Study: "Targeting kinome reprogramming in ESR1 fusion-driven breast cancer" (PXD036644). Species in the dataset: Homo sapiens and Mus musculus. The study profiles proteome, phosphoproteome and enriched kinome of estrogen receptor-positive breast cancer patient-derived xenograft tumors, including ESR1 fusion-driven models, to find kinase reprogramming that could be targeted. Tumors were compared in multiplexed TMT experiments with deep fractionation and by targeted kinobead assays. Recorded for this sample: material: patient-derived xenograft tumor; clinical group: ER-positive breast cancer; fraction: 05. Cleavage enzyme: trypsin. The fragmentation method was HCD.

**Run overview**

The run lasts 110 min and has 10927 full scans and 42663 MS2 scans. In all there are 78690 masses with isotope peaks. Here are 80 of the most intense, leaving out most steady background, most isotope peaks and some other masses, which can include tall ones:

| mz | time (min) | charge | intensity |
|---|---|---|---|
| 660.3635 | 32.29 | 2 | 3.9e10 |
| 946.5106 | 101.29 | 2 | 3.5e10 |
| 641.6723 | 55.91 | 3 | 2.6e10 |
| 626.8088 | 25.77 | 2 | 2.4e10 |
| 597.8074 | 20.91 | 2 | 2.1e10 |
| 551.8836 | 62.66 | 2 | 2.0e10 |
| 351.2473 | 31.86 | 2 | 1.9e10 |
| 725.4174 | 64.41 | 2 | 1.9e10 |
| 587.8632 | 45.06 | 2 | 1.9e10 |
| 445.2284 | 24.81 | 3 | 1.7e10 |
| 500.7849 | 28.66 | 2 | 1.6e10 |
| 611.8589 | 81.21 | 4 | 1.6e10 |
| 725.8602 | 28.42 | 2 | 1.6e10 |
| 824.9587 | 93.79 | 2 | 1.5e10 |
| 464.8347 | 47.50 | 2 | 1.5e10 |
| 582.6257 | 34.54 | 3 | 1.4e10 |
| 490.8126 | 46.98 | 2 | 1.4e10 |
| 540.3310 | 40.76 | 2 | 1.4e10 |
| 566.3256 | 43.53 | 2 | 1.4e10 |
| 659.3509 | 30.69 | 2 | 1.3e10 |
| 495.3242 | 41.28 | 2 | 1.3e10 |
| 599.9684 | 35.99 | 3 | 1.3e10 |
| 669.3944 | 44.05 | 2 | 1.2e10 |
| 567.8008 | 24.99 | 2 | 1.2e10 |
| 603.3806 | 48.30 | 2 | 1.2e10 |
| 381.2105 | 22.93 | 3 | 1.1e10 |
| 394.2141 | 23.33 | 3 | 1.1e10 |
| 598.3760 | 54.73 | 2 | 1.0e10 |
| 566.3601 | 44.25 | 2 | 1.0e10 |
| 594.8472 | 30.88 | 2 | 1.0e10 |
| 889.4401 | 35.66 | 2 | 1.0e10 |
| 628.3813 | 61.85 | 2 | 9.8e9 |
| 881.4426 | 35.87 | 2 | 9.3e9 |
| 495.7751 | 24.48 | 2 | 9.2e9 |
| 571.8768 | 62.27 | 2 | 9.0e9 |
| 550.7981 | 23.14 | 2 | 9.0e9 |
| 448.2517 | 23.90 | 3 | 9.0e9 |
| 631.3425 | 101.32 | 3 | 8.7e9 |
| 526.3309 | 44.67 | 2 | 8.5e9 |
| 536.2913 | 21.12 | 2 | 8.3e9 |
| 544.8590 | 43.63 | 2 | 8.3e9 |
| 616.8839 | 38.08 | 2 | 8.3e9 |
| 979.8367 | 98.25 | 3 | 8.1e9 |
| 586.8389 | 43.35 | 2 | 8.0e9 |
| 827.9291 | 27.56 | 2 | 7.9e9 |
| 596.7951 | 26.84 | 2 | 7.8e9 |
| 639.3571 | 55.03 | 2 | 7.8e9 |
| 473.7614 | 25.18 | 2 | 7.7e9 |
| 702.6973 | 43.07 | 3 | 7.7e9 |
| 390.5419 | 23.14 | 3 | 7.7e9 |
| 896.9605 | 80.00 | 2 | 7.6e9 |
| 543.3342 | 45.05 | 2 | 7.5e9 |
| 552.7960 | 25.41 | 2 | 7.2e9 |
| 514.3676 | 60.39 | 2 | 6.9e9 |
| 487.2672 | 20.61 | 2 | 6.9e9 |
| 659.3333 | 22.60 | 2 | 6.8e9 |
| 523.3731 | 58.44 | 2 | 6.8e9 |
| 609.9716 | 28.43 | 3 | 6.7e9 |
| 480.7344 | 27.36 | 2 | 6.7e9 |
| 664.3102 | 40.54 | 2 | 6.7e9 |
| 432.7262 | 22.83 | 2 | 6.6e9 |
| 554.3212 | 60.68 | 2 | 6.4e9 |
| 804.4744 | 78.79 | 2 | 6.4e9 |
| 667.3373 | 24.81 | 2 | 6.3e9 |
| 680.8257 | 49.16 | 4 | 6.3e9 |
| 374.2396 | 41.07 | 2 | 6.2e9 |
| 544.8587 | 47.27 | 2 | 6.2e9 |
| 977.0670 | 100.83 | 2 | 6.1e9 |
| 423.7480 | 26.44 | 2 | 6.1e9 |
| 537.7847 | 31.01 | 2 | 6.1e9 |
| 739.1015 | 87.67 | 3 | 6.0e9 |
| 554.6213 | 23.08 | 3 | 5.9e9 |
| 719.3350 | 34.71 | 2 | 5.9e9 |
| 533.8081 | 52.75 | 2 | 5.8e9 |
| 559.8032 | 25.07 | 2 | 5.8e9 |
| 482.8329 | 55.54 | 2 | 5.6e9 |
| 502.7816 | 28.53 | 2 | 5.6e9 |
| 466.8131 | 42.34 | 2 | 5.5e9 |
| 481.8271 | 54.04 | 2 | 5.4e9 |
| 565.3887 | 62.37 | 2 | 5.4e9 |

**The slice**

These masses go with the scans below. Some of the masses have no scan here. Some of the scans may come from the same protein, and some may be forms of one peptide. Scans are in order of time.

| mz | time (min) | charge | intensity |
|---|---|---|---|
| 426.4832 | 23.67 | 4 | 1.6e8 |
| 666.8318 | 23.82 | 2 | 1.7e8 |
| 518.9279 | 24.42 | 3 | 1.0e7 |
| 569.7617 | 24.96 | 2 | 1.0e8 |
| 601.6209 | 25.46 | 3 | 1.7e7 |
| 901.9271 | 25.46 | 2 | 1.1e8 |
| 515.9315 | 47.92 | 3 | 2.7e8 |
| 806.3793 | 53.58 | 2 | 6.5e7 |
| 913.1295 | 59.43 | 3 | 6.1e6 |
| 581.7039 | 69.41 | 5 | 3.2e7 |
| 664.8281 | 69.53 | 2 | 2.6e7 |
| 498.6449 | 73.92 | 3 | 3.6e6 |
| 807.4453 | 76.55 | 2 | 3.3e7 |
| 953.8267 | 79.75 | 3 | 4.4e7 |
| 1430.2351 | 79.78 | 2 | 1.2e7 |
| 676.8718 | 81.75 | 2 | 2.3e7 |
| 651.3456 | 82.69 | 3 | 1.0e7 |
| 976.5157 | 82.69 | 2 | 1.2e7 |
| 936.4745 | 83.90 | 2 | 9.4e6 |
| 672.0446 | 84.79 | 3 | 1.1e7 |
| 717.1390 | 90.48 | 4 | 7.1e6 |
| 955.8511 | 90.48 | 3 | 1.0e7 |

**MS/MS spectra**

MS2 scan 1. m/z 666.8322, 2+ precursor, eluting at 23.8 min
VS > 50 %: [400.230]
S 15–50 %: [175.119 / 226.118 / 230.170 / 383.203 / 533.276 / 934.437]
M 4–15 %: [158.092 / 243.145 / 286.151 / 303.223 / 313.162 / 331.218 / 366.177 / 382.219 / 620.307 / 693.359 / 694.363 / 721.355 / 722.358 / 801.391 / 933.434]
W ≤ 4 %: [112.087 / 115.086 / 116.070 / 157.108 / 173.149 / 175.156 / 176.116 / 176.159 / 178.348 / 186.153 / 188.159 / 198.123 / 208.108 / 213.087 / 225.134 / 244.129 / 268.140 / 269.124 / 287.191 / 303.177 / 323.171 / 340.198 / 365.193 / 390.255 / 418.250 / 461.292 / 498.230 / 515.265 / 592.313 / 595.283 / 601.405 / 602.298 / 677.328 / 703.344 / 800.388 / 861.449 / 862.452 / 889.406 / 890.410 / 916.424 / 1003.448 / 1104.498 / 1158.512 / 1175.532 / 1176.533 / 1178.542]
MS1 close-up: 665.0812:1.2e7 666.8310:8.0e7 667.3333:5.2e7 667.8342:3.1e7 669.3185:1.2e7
Match: (tmt)-TSDSTPDPQR - 0.99
Protein: Nuclear pore complex protein Nup98-Nup96 (NUP98, P52948)
Ion assignments:
m/z 112.09: immonium R-17
m/z 157.11: y1-18
m/z 158.09: y1-17
m/z 175.12: y1
m/z 198.12: internal PQ-28
m/z 213.09: internal PD
m/z 226.12: internal PQ
m/z 230.17: tag ion
m/z 286.15: y2-17
m/z 303.18: y2
m/z 303.22: a1
m/z 331.22: b1
m/z 382.22: y3-18
m/z 383.20: y3-17
m/z 390.26: a2
m/z 400.23: y3
m/z 418.25: b2
m/z 498.23: y4-17
m/z 533.28: b3
m/z 592.31: a4
m/z 595.28: y5-17
m/z 602.30: b4-18
m/z 620.31: b4
m/z 693.36: a5
m/z 703.34: b5-18
m/z 721.36: b5
m/z 800.39: y7
m/z 933.43: b7

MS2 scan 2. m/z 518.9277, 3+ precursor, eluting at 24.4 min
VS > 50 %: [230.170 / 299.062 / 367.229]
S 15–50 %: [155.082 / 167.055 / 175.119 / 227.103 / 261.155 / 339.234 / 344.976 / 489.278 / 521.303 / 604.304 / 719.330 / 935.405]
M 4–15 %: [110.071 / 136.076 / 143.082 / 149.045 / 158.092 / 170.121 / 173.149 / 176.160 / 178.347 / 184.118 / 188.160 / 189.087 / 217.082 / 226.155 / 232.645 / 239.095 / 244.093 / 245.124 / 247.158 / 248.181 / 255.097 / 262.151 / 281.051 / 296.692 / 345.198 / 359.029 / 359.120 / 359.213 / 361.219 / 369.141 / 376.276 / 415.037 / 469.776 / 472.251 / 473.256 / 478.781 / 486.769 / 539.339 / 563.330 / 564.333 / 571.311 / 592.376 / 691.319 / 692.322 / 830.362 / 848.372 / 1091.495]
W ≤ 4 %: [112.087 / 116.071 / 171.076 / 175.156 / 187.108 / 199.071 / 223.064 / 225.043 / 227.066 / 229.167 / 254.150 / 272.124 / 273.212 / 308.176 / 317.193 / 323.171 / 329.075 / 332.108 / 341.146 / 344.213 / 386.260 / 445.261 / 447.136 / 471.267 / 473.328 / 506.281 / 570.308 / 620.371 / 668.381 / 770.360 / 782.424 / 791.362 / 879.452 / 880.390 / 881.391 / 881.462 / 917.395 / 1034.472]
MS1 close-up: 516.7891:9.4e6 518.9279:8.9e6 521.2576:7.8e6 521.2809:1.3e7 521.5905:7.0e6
Match: (tmt)-HPGVSEDDQVSR - 0.99
Protein: UDP-glucose 6-dehydrogenase (UGDH, O60701)
Ion assignments:
m/z 110.07: immonium H
m/z 112.09: immonium R-17
m/z 158.09: y1-17
m/z 175.12: y1
m/z 184.12: b1^2
m/z 230.17: tag ion
m/z 232.65: b2^2
m/z 245.12: y2-17
m/z 254.15: internal PGV
m/z 261.16: b3^2
m/z 262.15: y2
m/z 332.11: internal SED
m/z 339.23: a1
m/z 345.20: b5-18^2
m/z 359.12: internal DDQ
m/z 361.22: y3
m/z 367.23: b1
m/z 447.14: internal SEDD
m/z 471.27: y4-18
m/z 472.25: y4-17
m/z 489.28: y4
m/z 521.30: b3
m/z 592.38: a4
m/z 604.30: y5
m/z 620.37: b4
m/z 719.33: y6
m/z 830.36: y7-18
m/z 848.37: y7
m/z 917.40: y8-18
m/z 935.41: y8
m/z 1034.47: y9
m/z 1091.50: y10

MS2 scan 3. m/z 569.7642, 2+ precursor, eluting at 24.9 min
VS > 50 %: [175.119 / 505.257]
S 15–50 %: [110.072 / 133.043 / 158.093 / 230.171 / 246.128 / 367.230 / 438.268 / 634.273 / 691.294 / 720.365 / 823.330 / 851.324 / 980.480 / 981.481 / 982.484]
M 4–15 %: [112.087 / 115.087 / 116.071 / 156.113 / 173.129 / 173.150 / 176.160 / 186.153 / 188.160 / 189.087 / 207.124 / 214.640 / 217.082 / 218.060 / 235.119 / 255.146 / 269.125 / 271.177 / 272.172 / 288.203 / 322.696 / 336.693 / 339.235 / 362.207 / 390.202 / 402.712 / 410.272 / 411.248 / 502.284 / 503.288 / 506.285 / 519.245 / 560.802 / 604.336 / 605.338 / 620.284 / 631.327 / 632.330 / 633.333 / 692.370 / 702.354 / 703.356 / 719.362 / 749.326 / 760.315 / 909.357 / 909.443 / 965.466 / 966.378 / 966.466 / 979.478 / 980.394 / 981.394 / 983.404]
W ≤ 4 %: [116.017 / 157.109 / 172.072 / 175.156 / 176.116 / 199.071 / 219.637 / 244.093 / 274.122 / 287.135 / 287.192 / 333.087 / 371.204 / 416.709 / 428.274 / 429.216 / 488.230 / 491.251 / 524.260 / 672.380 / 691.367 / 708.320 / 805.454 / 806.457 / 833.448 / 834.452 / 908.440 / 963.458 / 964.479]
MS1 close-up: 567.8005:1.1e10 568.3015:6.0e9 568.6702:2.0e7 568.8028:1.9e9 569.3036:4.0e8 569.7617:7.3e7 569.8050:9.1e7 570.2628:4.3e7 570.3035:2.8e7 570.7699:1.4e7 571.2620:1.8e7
Match: (tmt)-C(cam)EDGC(cam)IR - 0.99
Protein: Glutaryl-CoA dehydrogenase, mitochondrial (GCDH, Q92947)
Ion assignments:
m/z 112.09: immonium R-17
m/z 133.04: immonium C(cam)
m/z 157.11: y1-18
m/z 158.09: y1-17
m/z 175.12: y1
m/z 230.17: tag ion
m/z 271.18: y2-17
m/z 288.20: y2
m/z 333.09: internal DGC(cam)
m/z 362.21: a1
m/z 390.20: b1
m/z 488.23: y4-17
m/z 491.25: a2
m/z 505.26: y4
m/z 519.25: b2
m/z 620.28: y5
m/z 634.27: b3
m/z 691.29: b4
m/z 749.33: y6
m/z 823.33: a5
m/z 851.32: b5

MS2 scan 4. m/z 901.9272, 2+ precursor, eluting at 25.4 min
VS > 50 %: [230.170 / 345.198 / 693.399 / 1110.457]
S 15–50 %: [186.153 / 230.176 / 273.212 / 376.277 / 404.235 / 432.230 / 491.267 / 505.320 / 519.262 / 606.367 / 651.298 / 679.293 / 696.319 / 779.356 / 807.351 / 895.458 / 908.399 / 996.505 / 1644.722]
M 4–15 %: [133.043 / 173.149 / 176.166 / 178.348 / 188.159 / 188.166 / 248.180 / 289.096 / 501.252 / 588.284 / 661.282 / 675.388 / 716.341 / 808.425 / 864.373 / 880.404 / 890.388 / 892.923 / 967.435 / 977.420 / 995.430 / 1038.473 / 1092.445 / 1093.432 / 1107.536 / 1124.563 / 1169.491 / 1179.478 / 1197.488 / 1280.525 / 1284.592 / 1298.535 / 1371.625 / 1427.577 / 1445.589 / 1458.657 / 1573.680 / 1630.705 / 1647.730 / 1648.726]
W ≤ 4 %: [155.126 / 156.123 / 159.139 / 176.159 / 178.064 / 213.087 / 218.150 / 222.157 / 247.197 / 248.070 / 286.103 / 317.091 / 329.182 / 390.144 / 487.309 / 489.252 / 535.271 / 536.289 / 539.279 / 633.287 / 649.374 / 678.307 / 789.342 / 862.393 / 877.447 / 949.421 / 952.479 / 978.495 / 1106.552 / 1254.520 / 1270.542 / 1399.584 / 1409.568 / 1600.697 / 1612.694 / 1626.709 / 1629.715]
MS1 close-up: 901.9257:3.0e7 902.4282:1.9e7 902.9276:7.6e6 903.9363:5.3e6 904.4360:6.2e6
Match: (tmt)-DSSC(cam)QTSDSTEK(tmt) - 0.99
Protein: Breast carcinoma-amplified sequence 1 (BCAS1, O75363)
Ion assignments:
m/z 133.04: immonium C(cam)
m/z 230.17: tag ion
m/z 248.07: internal SC(cam)
m/z 289.10: internal C(cam)Q
m/z 345.20: b1
m/z 376.28: y1
m/z 390.14: internal C(cam)QT
m/z 404.24: a2
m/z 432.23: b2
m/z 487.31: y2-18
m/z 491.27: a3
m/z 501.25: b3-18
m/z 505.32: y2
m/z 519.26: b3
m/z 606.37: y3
m/z 651.30: a4
m/z 661.28: b4-18
m/z 675.39: y4-18
m/z 679.29: b4
m/z 693.40: y4
m/z 779.36: a5
m/z 789.34: b5-18
m/z 807.35: b5
m/z 808.43: y5
m/z 877.45: y6-18
m/z 880.40: a6
m/z 890.39: b6-18
m/z 892.92: parent-18^2
m/z 895.46: y6
m/z 908.40: b6
m/z 967.44: a7
m/z 977.42: b7-18
m/z 978.50: y7-18
m/z 995.43: b7
m/z 996.51: y7
m/z 1092.45: b8-18
m/z 1093.43: b8-17
m/z 1106.55: y8-18
m/z 1107.54: y8-17
m/z 1110.46: b8
m/z 1124.56: y8
m/z 1169.49: a9
m/z 1179.48: b9-18
m/z 1197.49: b9
m/z 1270.54: a10
m/z 1280.53: b10-18
m/z 1284.59: y9
m/z 1298.54: b10
m/z 1371.63: y10
m/z 1399.58: a11
m/z 1409.57: b11-18
m/z 1427.58: b11
m/z 1458.66: y11

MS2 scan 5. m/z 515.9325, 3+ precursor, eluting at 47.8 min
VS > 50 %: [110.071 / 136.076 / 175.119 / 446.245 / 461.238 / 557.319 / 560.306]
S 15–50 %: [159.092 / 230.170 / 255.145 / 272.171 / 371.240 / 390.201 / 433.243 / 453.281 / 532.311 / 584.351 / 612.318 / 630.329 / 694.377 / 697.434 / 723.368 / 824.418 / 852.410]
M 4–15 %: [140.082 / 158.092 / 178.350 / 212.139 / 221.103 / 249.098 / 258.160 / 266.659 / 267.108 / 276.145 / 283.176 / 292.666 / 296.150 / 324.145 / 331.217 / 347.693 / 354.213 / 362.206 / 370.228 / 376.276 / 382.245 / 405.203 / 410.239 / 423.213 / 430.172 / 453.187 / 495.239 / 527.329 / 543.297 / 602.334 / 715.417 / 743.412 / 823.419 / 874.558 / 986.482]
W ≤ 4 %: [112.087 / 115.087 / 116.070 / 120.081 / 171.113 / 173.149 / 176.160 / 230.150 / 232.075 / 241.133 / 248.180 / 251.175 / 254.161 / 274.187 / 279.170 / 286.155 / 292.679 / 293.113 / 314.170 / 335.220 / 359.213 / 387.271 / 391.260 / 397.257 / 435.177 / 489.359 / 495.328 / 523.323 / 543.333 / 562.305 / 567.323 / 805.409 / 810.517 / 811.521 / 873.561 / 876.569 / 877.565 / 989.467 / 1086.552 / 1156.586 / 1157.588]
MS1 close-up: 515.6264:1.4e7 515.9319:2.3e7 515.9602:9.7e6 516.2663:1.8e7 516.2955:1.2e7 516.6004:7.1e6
Match: (tmt)-C(cam)AVYEHWVPR - 0.99
Protein: UDP-glucose 6-dehydrogenase (UGDH, O60701)
Ion assignments:
m/z 110.07: immonium H
m/z 112.09: immonium R-17
m/z 136.08: immonium Y
m/z 158.09: y1-17
m/z 159.09: immonium W
m/z 171.11: internal AV
m/z 175.12: y1
m/z 230.17: tag ion
m/z 249.10: internal EH-18
m/z 254.16: y2-18
m/z 255.15: y2-17
m/z 258.16: internal WV-28
m/z 267.11: internal EH
m/z 272.17: y2
m/z 286.16: internal WV
m/z 293.11: internal YE
m/z 296.15: internal HW-28
m/z 324.15: internal HW
m/z 347.69: y5^2
m/z 354.21: y3-17
m/z 362.21: a1
m/z 371.24: y3
m/z 390.20: b1
m/z 423.21: internal HWV
m/z 430.17: internal YEH
m/z 433.24: a2
m/z 435.18: internal EHW-18
m/z 453.19: internal EHW
m/z 461.24: b2
m/z 495.24: b6^2
m/z 532.31: a3
m/z 557.32: y4
m/z 560.31: b3
m/z 694.38: y5
m/z 723.37: b4
m/z 805.41: y6-18
m/z 823.42: y6
m/z 824.42: a5
m/z 852.41: b5
m/z 986.48: y7
m/z 989.47: b6
m/z 1156.59: y9
m/z 1157.59: y9+i

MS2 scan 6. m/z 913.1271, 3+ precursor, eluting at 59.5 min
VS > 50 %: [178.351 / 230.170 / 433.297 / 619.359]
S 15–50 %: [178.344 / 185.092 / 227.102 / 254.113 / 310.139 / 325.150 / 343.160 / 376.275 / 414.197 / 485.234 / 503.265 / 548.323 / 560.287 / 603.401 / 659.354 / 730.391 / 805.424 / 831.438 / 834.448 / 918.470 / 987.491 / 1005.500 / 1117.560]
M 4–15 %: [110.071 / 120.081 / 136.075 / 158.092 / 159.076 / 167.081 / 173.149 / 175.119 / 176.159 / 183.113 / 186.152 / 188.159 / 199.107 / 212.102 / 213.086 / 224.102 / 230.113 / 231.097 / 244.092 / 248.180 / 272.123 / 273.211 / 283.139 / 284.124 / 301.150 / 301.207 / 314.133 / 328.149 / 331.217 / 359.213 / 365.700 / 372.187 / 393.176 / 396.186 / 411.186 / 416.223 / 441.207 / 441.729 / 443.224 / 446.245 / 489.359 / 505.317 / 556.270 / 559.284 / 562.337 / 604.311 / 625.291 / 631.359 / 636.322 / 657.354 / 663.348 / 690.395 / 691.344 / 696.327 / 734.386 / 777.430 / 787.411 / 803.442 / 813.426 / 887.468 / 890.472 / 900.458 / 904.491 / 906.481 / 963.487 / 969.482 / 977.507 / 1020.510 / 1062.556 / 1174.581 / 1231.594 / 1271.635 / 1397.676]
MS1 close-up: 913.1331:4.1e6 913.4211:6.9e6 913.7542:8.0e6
Match: (tmt)-TDNVATSSPETTEISAVADAN(deam)GK(tmt) - 0.99
Protein: Breast carcinoma-amplified sequence 1 (BCAS1, O75363)
Ion assignments:
m/z 230.17: tag ion
m/z 244.09: internal AN(deam)G
m/z 254.11: internal SSP-18
m/z 272.12: internal SSP
m/z 310.14: internal PET-18
m/z 314.13: internal SPE
m/z 328.15: internal PET
m/z 331.22: b1
m/z 376.28: y1
m/z 433.30: y2
m/z 446.25: b2
m/z 548.32: y3
m/z 560.29: b3
m/z 619.36: y4
m/z 631.36: a4
m/z 659.35: b4
m/z 730.39: b5
m/z 734.39: y5
m/z 787.41: y6-18
m/z 803.44: a6
m/z 805.42: y6
m/z 813.43: b6-18
m/z 831.44: b6
m/z 887.47: y7-17
m/z 890.47: a7
m/z 900.46: b7-18
m/z 904.49: y7
m/z 918.47: b7
m/z 977.51: a8
m/z 987.49: b8-18
m/z 1005.50: b8
m/z 1062.56: y9
m/z 1231.59: b10

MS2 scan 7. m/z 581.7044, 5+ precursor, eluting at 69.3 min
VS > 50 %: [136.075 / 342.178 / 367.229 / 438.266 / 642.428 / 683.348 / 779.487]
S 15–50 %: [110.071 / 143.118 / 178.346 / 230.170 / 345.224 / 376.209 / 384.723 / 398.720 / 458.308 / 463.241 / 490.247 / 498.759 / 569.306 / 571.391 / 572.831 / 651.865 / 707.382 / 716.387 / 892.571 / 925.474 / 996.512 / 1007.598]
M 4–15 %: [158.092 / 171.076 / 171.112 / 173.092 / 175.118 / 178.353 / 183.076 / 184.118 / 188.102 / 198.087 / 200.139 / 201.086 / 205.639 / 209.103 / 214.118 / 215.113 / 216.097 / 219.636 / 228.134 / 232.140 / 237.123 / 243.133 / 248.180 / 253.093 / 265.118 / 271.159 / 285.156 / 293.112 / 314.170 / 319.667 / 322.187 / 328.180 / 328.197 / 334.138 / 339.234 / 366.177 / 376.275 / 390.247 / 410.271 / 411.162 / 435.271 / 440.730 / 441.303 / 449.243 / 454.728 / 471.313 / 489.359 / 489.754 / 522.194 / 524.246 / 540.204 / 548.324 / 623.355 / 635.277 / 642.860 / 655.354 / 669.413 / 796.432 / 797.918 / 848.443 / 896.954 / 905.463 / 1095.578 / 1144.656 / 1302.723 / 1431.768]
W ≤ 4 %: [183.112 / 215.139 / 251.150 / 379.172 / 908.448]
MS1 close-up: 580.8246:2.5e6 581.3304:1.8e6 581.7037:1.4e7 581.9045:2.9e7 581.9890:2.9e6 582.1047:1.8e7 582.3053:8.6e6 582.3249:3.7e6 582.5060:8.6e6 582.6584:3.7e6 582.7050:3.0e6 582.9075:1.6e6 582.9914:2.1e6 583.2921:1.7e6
Match: (tmt)-HAMNLEAVNTYEGTHDIHALILGR - 0.99
Protein: Glutaryl-CoA dehydrogenase, mitochondrial (GCDH, Q92947)
Ion assignments:
m/z 110.07: immonium H
m/z 136.08: immonium Y
m/z 143.12: internal AV-28
m/z 158.09: y1-17
m/z 171.11: internal AV
m/z 173.09: internal EA-28
m/z 175.12: y1
m/z 183.08: internal EA-18
m/z 184.12: b1^2
m/z 188.10: internal NT-28
m/z 198.09: internal NT-18
m/z 200.14: internal NL-28
m/z 201.09: internal EA
m/z 209.10: internal HA
m/z 214.12: internal VN
m/z 215.11: y2-17
m/z 215.14: internal LE-28
m/z 216.10: internal NT
m/z 219.64: b2^2
m/z 228.13: internal NL
m/z 230.17: tag ion
m/z 232.14: y2
m/z 237.12: internal TY-28
m/z 243.13: internal LE
m/z 251.15: internal IH
m/z 253.09: internal HD
m/z 265.12: internal TY
m/z 285.16: b3^2
m/z 293.11: internal YE
m/z 314.17: internal LEA
m/z 322.19: internal IHA
m/z 328.20: y3-17
m/z 339.23: a1
m/z 342.18: b4^2
m/z 345.22: y3
m/z 366.18: internal HDI
m/z 367.23: b1
m/z 390.25: y7^2
m/z 398.72: b5^2
m/z 410.27: a2
m/z 411.16: internal GTHD
m/z 435.27: internal IHAL
m/z 438.27: b2
m/z 454.73: b6-17^2
m/z 458.31: y4
m/z 463.24: b6^2
m/z 489.75: b7-18^2
m/z 490.25: b7-17^2
m/z 498.76: b7^2
m/z 569.31: b3
m/z 571.39: y5
m/z 572.83: y10^2
m/z 623.36: y11^2
m/z 642.43: y6
m/z 642.86: y12-18^2
m/z 651.87: y12^2
m/z 655.35: a4
m/z 683.35: b4
m/z 707.38: y13-18^2
m/z 716.39: y13^2
m/z 779.49: y7
m/z 796.43: b5
m/z 797.92: y14^2
m/z 848.44: y15^2
m/z 892.57: y8
m/z 896.95: y16-17^2
m/z 905.46: y16^2
m/z 908.45: b6-17
m/z 925.47: b6
m/z 996.51: b7
m/z 1007.60: y9
m/z 1095.58: b8
m/z 1144.66: y10
m/z 1302.72: y12
m/z 1431.77: y13

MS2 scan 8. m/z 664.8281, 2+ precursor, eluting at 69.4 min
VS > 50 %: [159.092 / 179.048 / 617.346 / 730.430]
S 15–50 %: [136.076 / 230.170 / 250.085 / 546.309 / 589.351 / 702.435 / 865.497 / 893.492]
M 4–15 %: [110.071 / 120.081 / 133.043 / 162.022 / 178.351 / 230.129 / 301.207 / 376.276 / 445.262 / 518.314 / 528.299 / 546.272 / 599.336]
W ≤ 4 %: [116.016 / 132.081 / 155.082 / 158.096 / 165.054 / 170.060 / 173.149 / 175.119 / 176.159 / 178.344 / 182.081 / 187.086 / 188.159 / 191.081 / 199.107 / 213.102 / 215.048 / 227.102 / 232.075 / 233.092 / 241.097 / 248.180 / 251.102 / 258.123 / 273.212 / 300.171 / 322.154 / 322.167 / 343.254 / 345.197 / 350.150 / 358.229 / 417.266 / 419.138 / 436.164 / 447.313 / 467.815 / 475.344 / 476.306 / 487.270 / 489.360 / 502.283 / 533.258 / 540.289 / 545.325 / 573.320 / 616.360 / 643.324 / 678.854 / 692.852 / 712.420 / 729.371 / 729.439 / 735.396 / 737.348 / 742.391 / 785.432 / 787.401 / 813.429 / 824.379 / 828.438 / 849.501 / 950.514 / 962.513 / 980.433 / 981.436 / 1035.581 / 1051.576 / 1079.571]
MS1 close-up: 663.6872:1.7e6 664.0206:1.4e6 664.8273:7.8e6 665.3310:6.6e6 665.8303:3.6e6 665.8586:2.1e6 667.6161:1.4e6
Match: (tmt)-AGSTALYWAC(cam) - 0.99
Protein: Osteoclast-stimulating factor 1 (OSTF1, Q92882)
Ion assignments:
m/z 133.04: immonium C(cam)
m/z 136.08: immonium Y
m/z 159.09: immonium W
m/z 179.05: y1
m/z 230.13: internal WA-28
m/z 230.17: tag ion
m/z 232.08: y2-18
m/z 250.09: y2
m/z 258.12: internal WA
m/z 273.21: a1
m/z 301.21: b1
m/z 322.15: internal YW-28
m/z 350.15: internal YW
m/z 358.23: b2
m/z 417.27: a3
m/z 436.16: y3
m/z 445.26: b3
m/z 518.31: a4
m/z 528.30: b4-18
m/z 546.31: b4
m/z 589.35: a5
m/z 599.34: b5-18
m/z 617.35: b5
m/z 702.44: a6
m/z 712.42: b6-18
m/z 730.43: b6
m/z 865.50: a7
m/z 893.49: b7
m/z 1051.58: a8
m/z 1079.57: b8

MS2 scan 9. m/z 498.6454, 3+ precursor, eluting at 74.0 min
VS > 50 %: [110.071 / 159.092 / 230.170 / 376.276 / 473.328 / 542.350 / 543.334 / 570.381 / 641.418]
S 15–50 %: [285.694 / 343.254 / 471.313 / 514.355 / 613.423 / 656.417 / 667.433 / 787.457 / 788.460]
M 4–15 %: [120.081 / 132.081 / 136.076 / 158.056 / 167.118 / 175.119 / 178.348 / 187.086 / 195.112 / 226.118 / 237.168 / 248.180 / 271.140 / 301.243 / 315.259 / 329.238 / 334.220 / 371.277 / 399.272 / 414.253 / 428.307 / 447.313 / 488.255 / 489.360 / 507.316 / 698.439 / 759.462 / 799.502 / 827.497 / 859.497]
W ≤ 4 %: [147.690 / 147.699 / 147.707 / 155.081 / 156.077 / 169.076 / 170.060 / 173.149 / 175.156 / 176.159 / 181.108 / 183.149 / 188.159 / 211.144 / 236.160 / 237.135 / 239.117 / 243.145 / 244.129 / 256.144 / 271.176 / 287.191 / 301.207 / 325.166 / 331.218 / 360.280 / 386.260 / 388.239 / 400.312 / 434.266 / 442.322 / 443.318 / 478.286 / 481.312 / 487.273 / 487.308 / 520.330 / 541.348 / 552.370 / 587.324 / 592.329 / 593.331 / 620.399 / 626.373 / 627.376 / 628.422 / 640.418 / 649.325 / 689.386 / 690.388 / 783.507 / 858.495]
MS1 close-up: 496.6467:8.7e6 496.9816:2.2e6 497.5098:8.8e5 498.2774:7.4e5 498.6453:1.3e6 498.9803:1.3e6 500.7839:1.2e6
Match: (tmt)-LQAVWPPPK(tmt) - 0.99
Protein: Isoform 3 of Formin-1 (FMN1, Q68DA7-3) (or a close relative)
Ion assignments:
m/z 159.09: immonium W
m/z 167.12: internal PP-28
m/z 195.11: internal PP
m/z 230.17: tag ion
m/z 237.17: y2^2
m/z 285.69: y3^2
m/z 315.26: a1
m/z 334.22: y4^2
m/z 343.25: b1
m/z 376.28: y1
m/z 443.32: a2
m/z 471.31: b2
m/z 473.33: y2
m/z 514.36: a3
m/z 542.35: b3
m/z 552.37: y3-18
m/z 570.38: y3
m/z 613.42: a4
m/z 641.42: b4
m/z 667.43: y4
m/z 799.50: a5
m/z 827.50: b5

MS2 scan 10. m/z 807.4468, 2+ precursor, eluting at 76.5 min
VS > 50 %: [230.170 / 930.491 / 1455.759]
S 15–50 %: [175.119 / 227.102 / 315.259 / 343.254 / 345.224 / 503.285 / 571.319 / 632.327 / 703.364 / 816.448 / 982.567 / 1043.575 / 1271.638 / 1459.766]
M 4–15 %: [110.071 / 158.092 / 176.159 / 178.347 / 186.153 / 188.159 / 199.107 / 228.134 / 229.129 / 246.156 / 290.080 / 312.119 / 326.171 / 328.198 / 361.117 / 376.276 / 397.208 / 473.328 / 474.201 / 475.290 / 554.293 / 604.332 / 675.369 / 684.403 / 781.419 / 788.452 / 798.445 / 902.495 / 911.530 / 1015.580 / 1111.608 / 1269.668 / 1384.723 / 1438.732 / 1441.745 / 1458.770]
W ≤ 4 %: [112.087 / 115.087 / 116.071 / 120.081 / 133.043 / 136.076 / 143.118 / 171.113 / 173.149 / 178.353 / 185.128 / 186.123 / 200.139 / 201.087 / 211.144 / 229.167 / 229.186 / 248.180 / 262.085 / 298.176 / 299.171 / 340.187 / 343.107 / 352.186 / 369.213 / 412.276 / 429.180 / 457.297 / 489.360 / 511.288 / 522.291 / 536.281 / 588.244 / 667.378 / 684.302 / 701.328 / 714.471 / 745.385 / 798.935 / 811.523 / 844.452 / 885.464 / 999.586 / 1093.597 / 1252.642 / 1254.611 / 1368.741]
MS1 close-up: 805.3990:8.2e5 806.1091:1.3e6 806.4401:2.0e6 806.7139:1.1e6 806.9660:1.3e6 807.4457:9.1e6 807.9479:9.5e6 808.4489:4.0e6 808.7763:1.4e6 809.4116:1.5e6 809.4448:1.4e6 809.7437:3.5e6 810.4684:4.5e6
Match: (tmt)-LC(cam)EALNLPEVAR - 0.99
Protein: UDP-glucose 6-dehydrogenase (UGDH, O60701)
Ion assignments:
m/z 112.09: immonium R-17
m/z 133.04: immonium C(cam)
m/z 143.12: internal VA-28
m/z 158.09: y1-17
m/z 171.11: internal VA
m/z 175.12: y1
m/z 185.13: internal AL
m/z 199.11: internal PE-28
m/z 200.14: internal LN-28
m/z 201.09: internal EA
m/z 211.14: internal LP
m/z 227.10: internal PE
m/z 228.13: internal LN
m/z 229.13: y2-17
m/z 230.17: tag ion
m/z 246.16: y2
m/z 262.09: internal C(cam)E-28
m/z 290.08: internal C(cam)E
m/z 299.17: internal ALN
m/z 315.26: a1
m/z 326.17: internal PEV
m/z 328.20: y3-17
m/z 340.19: internal LPE
m/z 343.11: internal C(cam)EA-18
m/z 343.25: b1
m/z 345.22: y3
m/z 361.12: internal C(cam)EA
m/z 397.21: internal PEVA
m/z 474.20: internal C(cam)EAL
m/z 475.29: a2
m/z 503.29: b2
m/z 554.29: y5-17
m/z 571.32: y5
m/z 604.33: a3
m/z 632.33: b3
m/z 667.38: y6-17
m/z 675.37: a4
m/z 684.40: y6
m/z 703.36: b4
m/z 781.42: y7-17
m/z 788.45: a5
m/z 798.45: y7
m/z 798.94: parent-17^2
m/z 816.45: b5
m/z 902.50: a6
m/z 911.53: y8
m/z 930.49: b6
m/z 982.57: y9
m/z 1015.58: a7
m/z 1043.58: b7
m/z 1093.60: y10-18
m/z 1111.61: y10
m/z 1252.64: b9-17
m/z 1254.61: y11-17
m/z 1269.67: b9
m/z 1271.64: y11
m/z 1368.74: b10

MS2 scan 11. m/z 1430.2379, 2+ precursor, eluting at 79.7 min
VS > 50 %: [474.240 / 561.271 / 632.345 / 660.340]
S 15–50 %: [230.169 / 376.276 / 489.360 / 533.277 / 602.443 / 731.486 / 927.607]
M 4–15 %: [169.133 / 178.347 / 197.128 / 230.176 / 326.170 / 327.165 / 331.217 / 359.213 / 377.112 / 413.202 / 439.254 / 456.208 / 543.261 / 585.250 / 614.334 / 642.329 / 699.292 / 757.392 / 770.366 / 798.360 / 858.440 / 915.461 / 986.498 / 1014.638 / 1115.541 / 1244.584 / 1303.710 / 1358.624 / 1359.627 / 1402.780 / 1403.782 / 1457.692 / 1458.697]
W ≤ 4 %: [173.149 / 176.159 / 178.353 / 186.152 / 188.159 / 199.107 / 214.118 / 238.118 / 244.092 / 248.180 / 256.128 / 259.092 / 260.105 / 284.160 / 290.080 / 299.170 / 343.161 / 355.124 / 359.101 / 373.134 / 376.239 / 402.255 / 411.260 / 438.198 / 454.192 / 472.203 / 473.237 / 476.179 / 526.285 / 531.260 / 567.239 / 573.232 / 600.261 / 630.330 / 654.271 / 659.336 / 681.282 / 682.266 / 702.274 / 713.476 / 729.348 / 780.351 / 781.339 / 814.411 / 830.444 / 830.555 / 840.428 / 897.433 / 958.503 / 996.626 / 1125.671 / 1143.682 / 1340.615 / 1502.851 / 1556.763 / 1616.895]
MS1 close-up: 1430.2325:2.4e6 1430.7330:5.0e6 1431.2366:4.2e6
Match: (tmt)-EDSVPTGAEENVVC(cam)ESPVEIIK(tmt) - 0.99
Protein: Breast carcinoma-amplified sequence 1 (BCAS1, O75363)
Ion assignments:
m/z 169.13: internal VP-28
m/z 197.13: internal VP
m/z 199.11: internal PT
m/z 214.12: internal NV
m/z 230.17: tag ion
m/z 238.12: internal PTG-18
m/z 244.09: internal EN
m/z 256.13: internal PTG
m/z 259.09: internal EE
m/z 260.11: internal VC(cam)
m/z 284.16: internal SVP
m/z 290.08: internal C(cam)E
m/z 326.17: internal PVE
m/z 327.17: internal PTGA
m/z 331.22: a1
m/z 343.16: internal ENV
m/z 355.12: internal EEN-18
m/z 359.10: internal C(cam)ES-18
m/z 359.21: b1
m/z 373.13: internal EEN
m/z 376.28: y1
m/z 377.11: internal C(cam)ES
m/z 413.20: internal ESPV
m/z 439.25: internal PVEI
m/z 456.21: internal PTGAE
m/z 472.20: internal EENV
m/z 474.24: b2
m/z 476.18: internal VC(cam)ES
m/z 489.36: y2
m/z 533.28: a3
m/z 543.26: b3-18
m/z 561.27: b3
m/z 585.25: internal PTGAEE
m/z 602.44: y3
m/z 632.35: a4
m/z 642.33: b4-18
m/z 660.34: b4
m/z 713.48: y4-18
m/z 731.49: y4
m/z 757.39: b5
m/z 830.44: a6
m/z 830.56: y5
m/z 840.43: b6-18
m/z 858.44: b6
m/z 915.46: b7
m/z 927.61: y6
m/z 958.50: a8
m/z 986.50: b8
m/z 996.63: y7-18
m/z 1014.64: y7
m/z 1115.54: b9
m/z 1125.67: y8-18
m/z 1143.68: y8
m/z 1244.58: b10
m/z 1303.71: y9
m/z 1340.62: b11-18
m/z 1358.62: b11
m/z 1359.63: b11+i
m/z 1402.78: y10
m/z 1403.78: y10+i
m/z 1457.69: b12
m/z 1458.70: b12+i
m/z 1556.76: b13

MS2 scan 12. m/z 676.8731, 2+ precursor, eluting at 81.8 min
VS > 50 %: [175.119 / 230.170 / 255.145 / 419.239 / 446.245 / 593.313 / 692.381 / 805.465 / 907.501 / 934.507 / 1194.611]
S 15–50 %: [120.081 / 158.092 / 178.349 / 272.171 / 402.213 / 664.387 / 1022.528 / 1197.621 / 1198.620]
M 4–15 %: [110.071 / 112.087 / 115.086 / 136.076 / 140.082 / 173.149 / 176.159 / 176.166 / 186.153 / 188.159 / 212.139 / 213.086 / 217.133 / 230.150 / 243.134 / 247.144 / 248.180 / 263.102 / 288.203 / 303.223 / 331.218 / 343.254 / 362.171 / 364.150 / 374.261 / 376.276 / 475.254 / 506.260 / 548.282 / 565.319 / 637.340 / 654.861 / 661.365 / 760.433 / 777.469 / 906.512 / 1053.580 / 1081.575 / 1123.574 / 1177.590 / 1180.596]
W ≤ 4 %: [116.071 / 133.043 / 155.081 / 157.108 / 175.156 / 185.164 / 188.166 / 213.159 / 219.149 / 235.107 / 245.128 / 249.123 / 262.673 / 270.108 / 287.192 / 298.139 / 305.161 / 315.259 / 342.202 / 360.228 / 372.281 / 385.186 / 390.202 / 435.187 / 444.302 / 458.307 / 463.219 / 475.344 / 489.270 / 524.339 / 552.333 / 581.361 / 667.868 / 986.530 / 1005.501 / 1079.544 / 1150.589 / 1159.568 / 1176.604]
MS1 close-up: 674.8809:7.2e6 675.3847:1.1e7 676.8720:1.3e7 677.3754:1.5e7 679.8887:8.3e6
Match: (tmt)-TDFVLEFPR - 0.99
Protein: UDP-glucuronosyltransferase 1A7 (Ugt1a7, Q6ZQM8, Mus musculus) (or a close relative)
Ion assignments:
m/z 112.09: immonium R-17
m/z 120.08: immonium F
m/z 157.11: y1-18
m/z 158.09: y1-17
m/z 175.12: y1
m/z 185.16: internal VL-28
m/z 213.16: internal VL
m/z 217.13: internal FP-28
m/z 219.15: internal FV-28
m/z 230.17: tag ion
m/z 235.11: internal DF-28
m/z 243.13: internal LE
m/z 245.13: internal FP
m/z 247.14: internal FV
m/z 255.15: y2-17
m/z 263.10: internal DF
m/z 272.17: y2
m/z 303.22: a1
m/z 331.22: b1
m/z 342.20: internal VLE
m/z 360.23: internal FVL
m/z 362.17: internal DFV
m/z 390.20: internal LEF
m/z 402.21: y3-17
m/z 419.24: y3
m/z 446.25: b2
m/z 475.25: internal DFVL
m/z 489.27: internal FVLE
m/z 548.28: y4
m/z 565.32: a3
m/z 593.31: b3
m/z 661.37: y5
m/z 664.39: a4
m/z 667.87: parent-18^2
m/z 692.38: b4
m/z 760.43: y6
m/z 777.47: a5
m/z 805.47: b5
m/z 906.51: a6
m/z 907.50: y7
m/z 934.51: b6
m/z 1005.50: y8-17
m/z 1022.53: y8
m/z 1053.58: a7
m/z 1081.58: b7

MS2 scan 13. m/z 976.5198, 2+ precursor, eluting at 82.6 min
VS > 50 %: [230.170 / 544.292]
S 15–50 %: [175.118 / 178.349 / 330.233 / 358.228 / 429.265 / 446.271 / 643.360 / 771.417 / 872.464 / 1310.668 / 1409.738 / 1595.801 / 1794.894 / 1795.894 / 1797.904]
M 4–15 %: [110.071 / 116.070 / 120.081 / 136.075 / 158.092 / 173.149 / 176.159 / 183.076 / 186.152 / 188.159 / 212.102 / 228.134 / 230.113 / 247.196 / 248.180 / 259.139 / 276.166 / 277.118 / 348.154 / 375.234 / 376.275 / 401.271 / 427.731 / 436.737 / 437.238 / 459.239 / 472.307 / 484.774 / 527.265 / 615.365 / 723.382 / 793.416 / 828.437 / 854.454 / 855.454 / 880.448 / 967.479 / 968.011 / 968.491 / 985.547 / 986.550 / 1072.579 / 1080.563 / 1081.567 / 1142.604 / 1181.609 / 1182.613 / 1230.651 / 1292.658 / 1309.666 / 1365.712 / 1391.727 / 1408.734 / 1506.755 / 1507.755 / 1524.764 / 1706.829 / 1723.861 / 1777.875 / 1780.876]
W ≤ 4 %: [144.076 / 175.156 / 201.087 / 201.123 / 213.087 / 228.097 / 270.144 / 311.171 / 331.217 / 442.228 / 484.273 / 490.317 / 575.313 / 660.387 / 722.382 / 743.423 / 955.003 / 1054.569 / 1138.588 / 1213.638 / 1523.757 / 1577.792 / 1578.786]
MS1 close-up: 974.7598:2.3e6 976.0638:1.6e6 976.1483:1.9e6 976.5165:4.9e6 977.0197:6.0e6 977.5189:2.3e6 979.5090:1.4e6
Match: (tmt)-QADVQTLSSAFEAVTR - 0.99
Protein: Membrane-associated phosphatidylinositol transfer protein 1 (PITPNM1, O00562)
Ion assignments:
m/z 120.08: immonium F
m/z 158.09: y1-17
m/z 175.12: y1
m/z 183.08: internal EA-18
m/z 201.09: internal EA
m/z 201.12: internal LS
m/z 212.10: internal QT-18
m/z 228.13: internal VQ
m/z 230.11: internal QT
m/z 230.17: tag ion
m/z 259.14: y2-17
m/z 276.17: y2
m/z 277.12: internal FE
m/z 330.23: a1
m/z 348.15: internal AFE
m/z 358.23: b1
m/z 375.23: y3
m/z 401.27: a2
m/z 429.27: b2
m/z 446.27: y4
m/z 527.27: b3-17
m/z 544.29: b3
m/z 575.31: y5
m/z 615.37: a4
m/z 643.36: b4
m/z 722.38: y6
m/z 743.42: a5
m/z 771.42: b5
m/z 793.42: y7
m/z 854.45: b6-18
m/z 872.46: b6
m/z 880.45: y8
m/z 967.48: y9
m/z 968.01: parent-17^2
m/z 985.55: b7
m/z 1054.57: b8-18
m/z 1072.58: b8
m/z 1080.56: y10
m/z 1181.61: y11
m/z 1230.65: b10
m/z 1309.67: y12
m/z 1408.73: y13
m/z 1506.76: b12
m/z 1507.76: b12+i
m/z 1523.76: y14
m/z 1577.79: b13
m/z 1578.79: b13+i

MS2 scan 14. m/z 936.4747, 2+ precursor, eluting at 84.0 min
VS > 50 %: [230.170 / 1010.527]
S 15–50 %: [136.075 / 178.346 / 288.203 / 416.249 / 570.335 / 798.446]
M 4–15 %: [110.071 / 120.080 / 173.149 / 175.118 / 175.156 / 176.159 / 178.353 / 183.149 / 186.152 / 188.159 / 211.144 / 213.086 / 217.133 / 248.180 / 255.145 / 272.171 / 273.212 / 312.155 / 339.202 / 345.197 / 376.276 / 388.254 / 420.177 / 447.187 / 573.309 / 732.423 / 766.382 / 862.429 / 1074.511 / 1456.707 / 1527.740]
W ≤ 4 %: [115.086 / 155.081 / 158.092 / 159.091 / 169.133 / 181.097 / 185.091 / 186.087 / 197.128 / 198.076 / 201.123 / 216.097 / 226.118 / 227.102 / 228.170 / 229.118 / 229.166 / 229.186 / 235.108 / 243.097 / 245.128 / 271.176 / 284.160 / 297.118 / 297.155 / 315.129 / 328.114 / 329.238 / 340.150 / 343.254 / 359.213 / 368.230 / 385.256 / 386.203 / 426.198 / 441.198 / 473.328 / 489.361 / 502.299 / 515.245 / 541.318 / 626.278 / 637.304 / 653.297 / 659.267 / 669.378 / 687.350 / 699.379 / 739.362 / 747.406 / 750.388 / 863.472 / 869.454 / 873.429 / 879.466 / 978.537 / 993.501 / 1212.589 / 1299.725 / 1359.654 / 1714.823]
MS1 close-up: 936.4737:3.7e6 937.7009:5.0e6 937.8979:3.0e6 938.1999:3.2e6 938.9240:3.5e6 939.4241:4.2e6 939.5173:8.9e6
Match: (tmt)-WPFSDPDVEGQLPR - 0.99
Protein: Centrosomal protein of 68 kDa (CEP68, Q76N32)
Ion assignments:
m/z 120.08: immonium F
m/z 158.09: y1-17
m/z 159.09: immonium W
m/z 175.12: y1
m/z 230.17: tag ion
m/z 255.15: y2-17
m/z 272.17: y2
m/z 297.12: internal EGQ-18
m/z 312.16: internal PDV
m/z 315.13: internal EGQ
m/z 328.11: internal DPD
m/z 339.20: internal QLP
m/z 368.23: y3-17
m/z 385.26: y3
m/z 388.25: a1
m/z 416.25: b1
m/z 441.20: internal PDVE
m/z 447.19: internal PFSD
m/z 570.34: y5
m/z 626.28: internal PDVEGQ
m/z 659.27: internal PFSDPD
m/z 699.38: y6
m/z 747.41: b4
m/z 798.45: y7
m/z 862.43: b5
m/z 993.50: y9-17
m/z 1010.53: y9
m/z 1074.51: b7
m/z 1212.59: y11
m/z 1359.65: b10
m/z 1456.71: y13

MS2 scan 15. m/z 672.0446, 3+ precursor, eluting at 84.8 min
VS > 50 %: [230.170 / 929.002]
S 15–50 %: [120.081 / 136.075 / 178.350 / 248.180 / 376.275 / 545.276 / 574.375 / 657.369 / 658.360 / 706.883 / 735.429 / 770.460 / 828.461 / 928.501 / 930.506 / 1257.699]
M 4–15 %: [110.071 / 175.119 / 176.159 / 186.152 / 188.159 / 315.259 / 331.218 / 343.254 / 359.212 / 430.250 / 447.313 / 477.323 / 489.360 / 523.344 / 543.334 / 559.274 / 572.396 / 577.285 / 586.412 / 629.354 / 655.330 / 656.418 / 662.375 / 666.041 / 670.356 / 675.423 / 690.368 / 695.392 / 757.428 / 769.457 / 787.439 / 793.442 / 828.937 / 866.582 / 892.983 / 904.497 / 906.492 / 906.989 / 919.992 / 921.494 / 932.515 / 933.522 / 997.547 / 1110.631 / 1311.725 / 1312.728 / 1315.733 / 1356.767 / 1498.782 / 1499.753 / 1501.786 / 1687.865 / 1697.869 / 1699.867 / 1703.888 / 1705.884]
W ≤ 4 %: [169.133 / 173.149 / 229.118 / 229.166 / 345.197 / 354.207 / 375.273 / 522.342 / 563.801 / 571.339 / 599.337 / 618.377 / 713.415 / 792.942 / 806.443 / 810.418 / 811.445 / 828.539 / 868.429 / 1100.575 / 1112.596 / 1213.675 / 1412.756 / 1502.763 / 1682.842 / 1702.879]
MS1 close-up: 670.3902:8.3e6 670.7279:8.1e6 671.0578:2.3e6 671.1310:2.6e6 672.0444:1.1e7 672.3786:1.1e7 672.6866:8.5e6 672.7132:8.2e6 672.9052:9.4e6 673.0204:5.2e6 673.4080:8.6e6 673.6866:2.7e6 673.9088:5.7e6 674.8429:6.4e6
Match: none found

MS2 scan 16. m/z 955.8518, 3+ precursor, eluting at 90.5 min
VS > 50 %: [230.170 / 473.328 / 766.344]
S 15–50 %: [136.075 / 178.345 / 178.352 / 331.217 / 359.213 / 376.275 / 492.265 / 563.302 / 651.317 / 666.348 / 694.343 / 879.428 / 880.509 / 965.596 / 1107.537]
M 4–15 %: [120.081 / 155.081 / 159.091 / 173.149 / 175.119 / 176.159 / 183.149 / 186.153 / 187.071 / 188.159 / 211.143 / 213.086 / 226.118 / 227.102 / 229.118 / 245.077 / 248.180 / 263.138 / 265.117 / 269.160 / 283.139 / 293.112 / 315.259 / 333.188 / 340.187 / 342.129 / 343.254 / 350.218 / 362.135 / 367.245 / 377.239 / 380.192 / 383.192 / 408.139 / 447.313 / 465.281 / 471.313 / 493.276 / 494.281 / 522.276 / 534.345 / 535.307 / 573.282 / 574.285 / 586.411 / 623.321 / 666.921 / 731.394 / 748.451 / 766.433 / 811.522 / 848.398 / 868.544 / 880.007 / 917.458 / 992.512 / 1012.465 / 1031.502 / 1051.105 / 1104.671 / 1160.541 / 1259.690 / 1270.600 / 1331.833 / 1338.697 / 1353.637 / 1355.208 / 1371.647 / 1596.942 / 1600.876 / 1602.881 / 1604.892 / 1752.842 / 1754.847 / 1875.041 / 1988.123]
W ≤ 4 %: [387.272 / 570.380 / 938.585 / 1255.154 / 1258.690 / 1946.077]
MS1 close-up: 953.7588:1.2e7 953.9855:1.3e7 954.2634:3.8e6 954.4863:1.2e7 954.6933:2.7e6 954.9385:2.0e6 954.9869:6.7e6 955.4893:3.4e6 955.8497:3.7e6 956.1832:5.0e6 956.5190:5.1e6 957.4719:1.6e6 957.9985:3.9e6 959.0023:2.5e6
Match: (tmt)-EYEDLLDYTYPLRPGPQLPK(tmt) - 0.99
Protein: Centrosomal protein of 68 kDa (CEP68, Q76N32)
Ion assignments:
m/z 136.08: immonium Y
m/z 230.17: tag ion
m/z 283.14: internal GPQ
m/z 331.22: a1
m/z 359.21: b1
m/z 367.25: internal PLR
m/z 376.28: y1
m/z 380.19: internal PGPQ
m/z 408.14: internal YED
m/z 473.33: y2
m/z 493.28: internal PGPQL
m/z 494.28: a2
m/z 522.28: b2
m/z 586.41: y3
m/z 623.32: a3
m/z 651.32: b3
m/z 766.34: b4
m/z 811.52: y5
m/z 868.54: y6
m/z 879.43: b5
m/z 880.01: y13^2
m/z 880.51: y13^2+i
m/z 965.60: y7
m/z 992.51: b6
m/z 1104.67: y8-17
m/z 1107.54: b7
m/z 1270.60: b8
m/z 1331.83: y10
m/z 1353.64: b9-18
m/z 1371.65: b9

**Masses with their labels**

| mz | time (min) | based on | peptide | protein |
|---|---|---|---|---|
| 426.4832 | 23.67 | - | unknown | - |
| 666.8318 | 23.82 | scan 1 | (tmt)-TSDSTPDPQR | NUP98 |
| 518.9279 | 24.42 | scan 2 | (tmt)-HPGVSEDDQVSR | UGDH |
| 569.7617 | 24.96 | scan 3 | (tmt)-C(cam)EDGC(cam)IR | GCDH |
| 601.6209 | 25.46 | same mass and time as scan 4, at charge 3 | (tmt)-DSSC(cam)QTSDSTEK(tmt) | BCAS1 |
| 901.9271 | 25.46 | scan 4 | (tmt)-DSSC(cam)QTSDSTEK(tmt) | BCAS1 |
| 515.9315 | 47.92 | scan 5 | (tmt)-C(cam)AVYEHWVPR | UGDH |
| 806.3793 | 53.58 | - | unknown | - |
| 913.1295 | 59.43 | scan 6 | (tmt)-TDNVATSSPETTEISAVADAN(deam)GK(tmt) | BCAS1 |
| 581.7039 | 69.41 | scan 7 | (tmt)-HAMNLEAVNTYEGTHDIHALILGR | GCDH |
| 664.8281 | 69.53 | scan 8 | (tmt)-AGSTALYWAC(cam) | OSTF1 |
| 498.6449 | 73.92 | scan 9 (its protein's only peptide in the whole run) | (tmt)-LQAVWPPPK(tmt) | FMN1 (or a close relative) (rests on one peptide) |
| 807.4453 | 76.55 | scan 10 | (tmt)-LC(cam)EALNLPEVAR | UGDH |
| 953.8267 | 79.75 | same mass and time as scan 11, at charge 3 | (tmt)-EDSVPTGAEENVVC(cam)ESPVEIIK(tmt) | BCAS1 |
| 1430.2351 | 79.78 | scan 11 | (tmt)-EDSVPTGAEENVVC(cam)ESPVEIIK(tmt) | BCAS1 |
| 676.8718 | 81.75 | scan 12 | (tmt)-TDFVLEFPR | Ugt1a7 (or a close relative) |
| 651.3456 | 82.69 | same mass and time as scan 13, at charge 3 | (tmt)-QADVQTLSSAFEAVTR | PITPNM1 |
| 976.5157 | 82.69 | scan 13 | (tmt)-QADVQTLSSAFEAVTR | PITPNM1 |
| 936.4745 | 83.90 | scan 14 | (tmt)-WPFSDPDVEGQLPR | CEP68 |
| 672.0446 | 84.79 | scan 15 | unknown | - |
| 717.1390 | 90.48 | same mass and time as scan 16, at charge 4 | (tmt)-EYEDLLDYTYPLRPGPQLPK(tmt) | CEP68 |
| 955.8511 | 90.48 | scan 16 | (tmt)-EYEDLLDYTYPLRPGPQLPK(tmt) | CEP68 |

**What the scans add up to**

- Scans 2, 5 and 10: 3 peptides of UDP-glucose 6-dehydrogenase (UGDH, O60701). These scans cover residues 196-205, 287-298 and 382-393 of its 494 residues.
- Scans 3 and 7: 2 peptides of Glutaryl-CoA dehydrogenase, mitochondrial (GCDH, Q92947). These scans cover residues 228-234 and 403-426 of its 438 residues.
- Scans 4, 6 and 11: 3 peptides of Breast carcinoma-amplified sequence 1 (BCAS1, O75363). These scans cover residues 56-78, 384-405 and 468-479 of its 584 residues.
- Scans 14 and 16: 2 peptides of Centrosomal protein of 68 kDa (CEP68, Q76N32). These scans cover residues 298-317 and 600-613 of its 757 residues.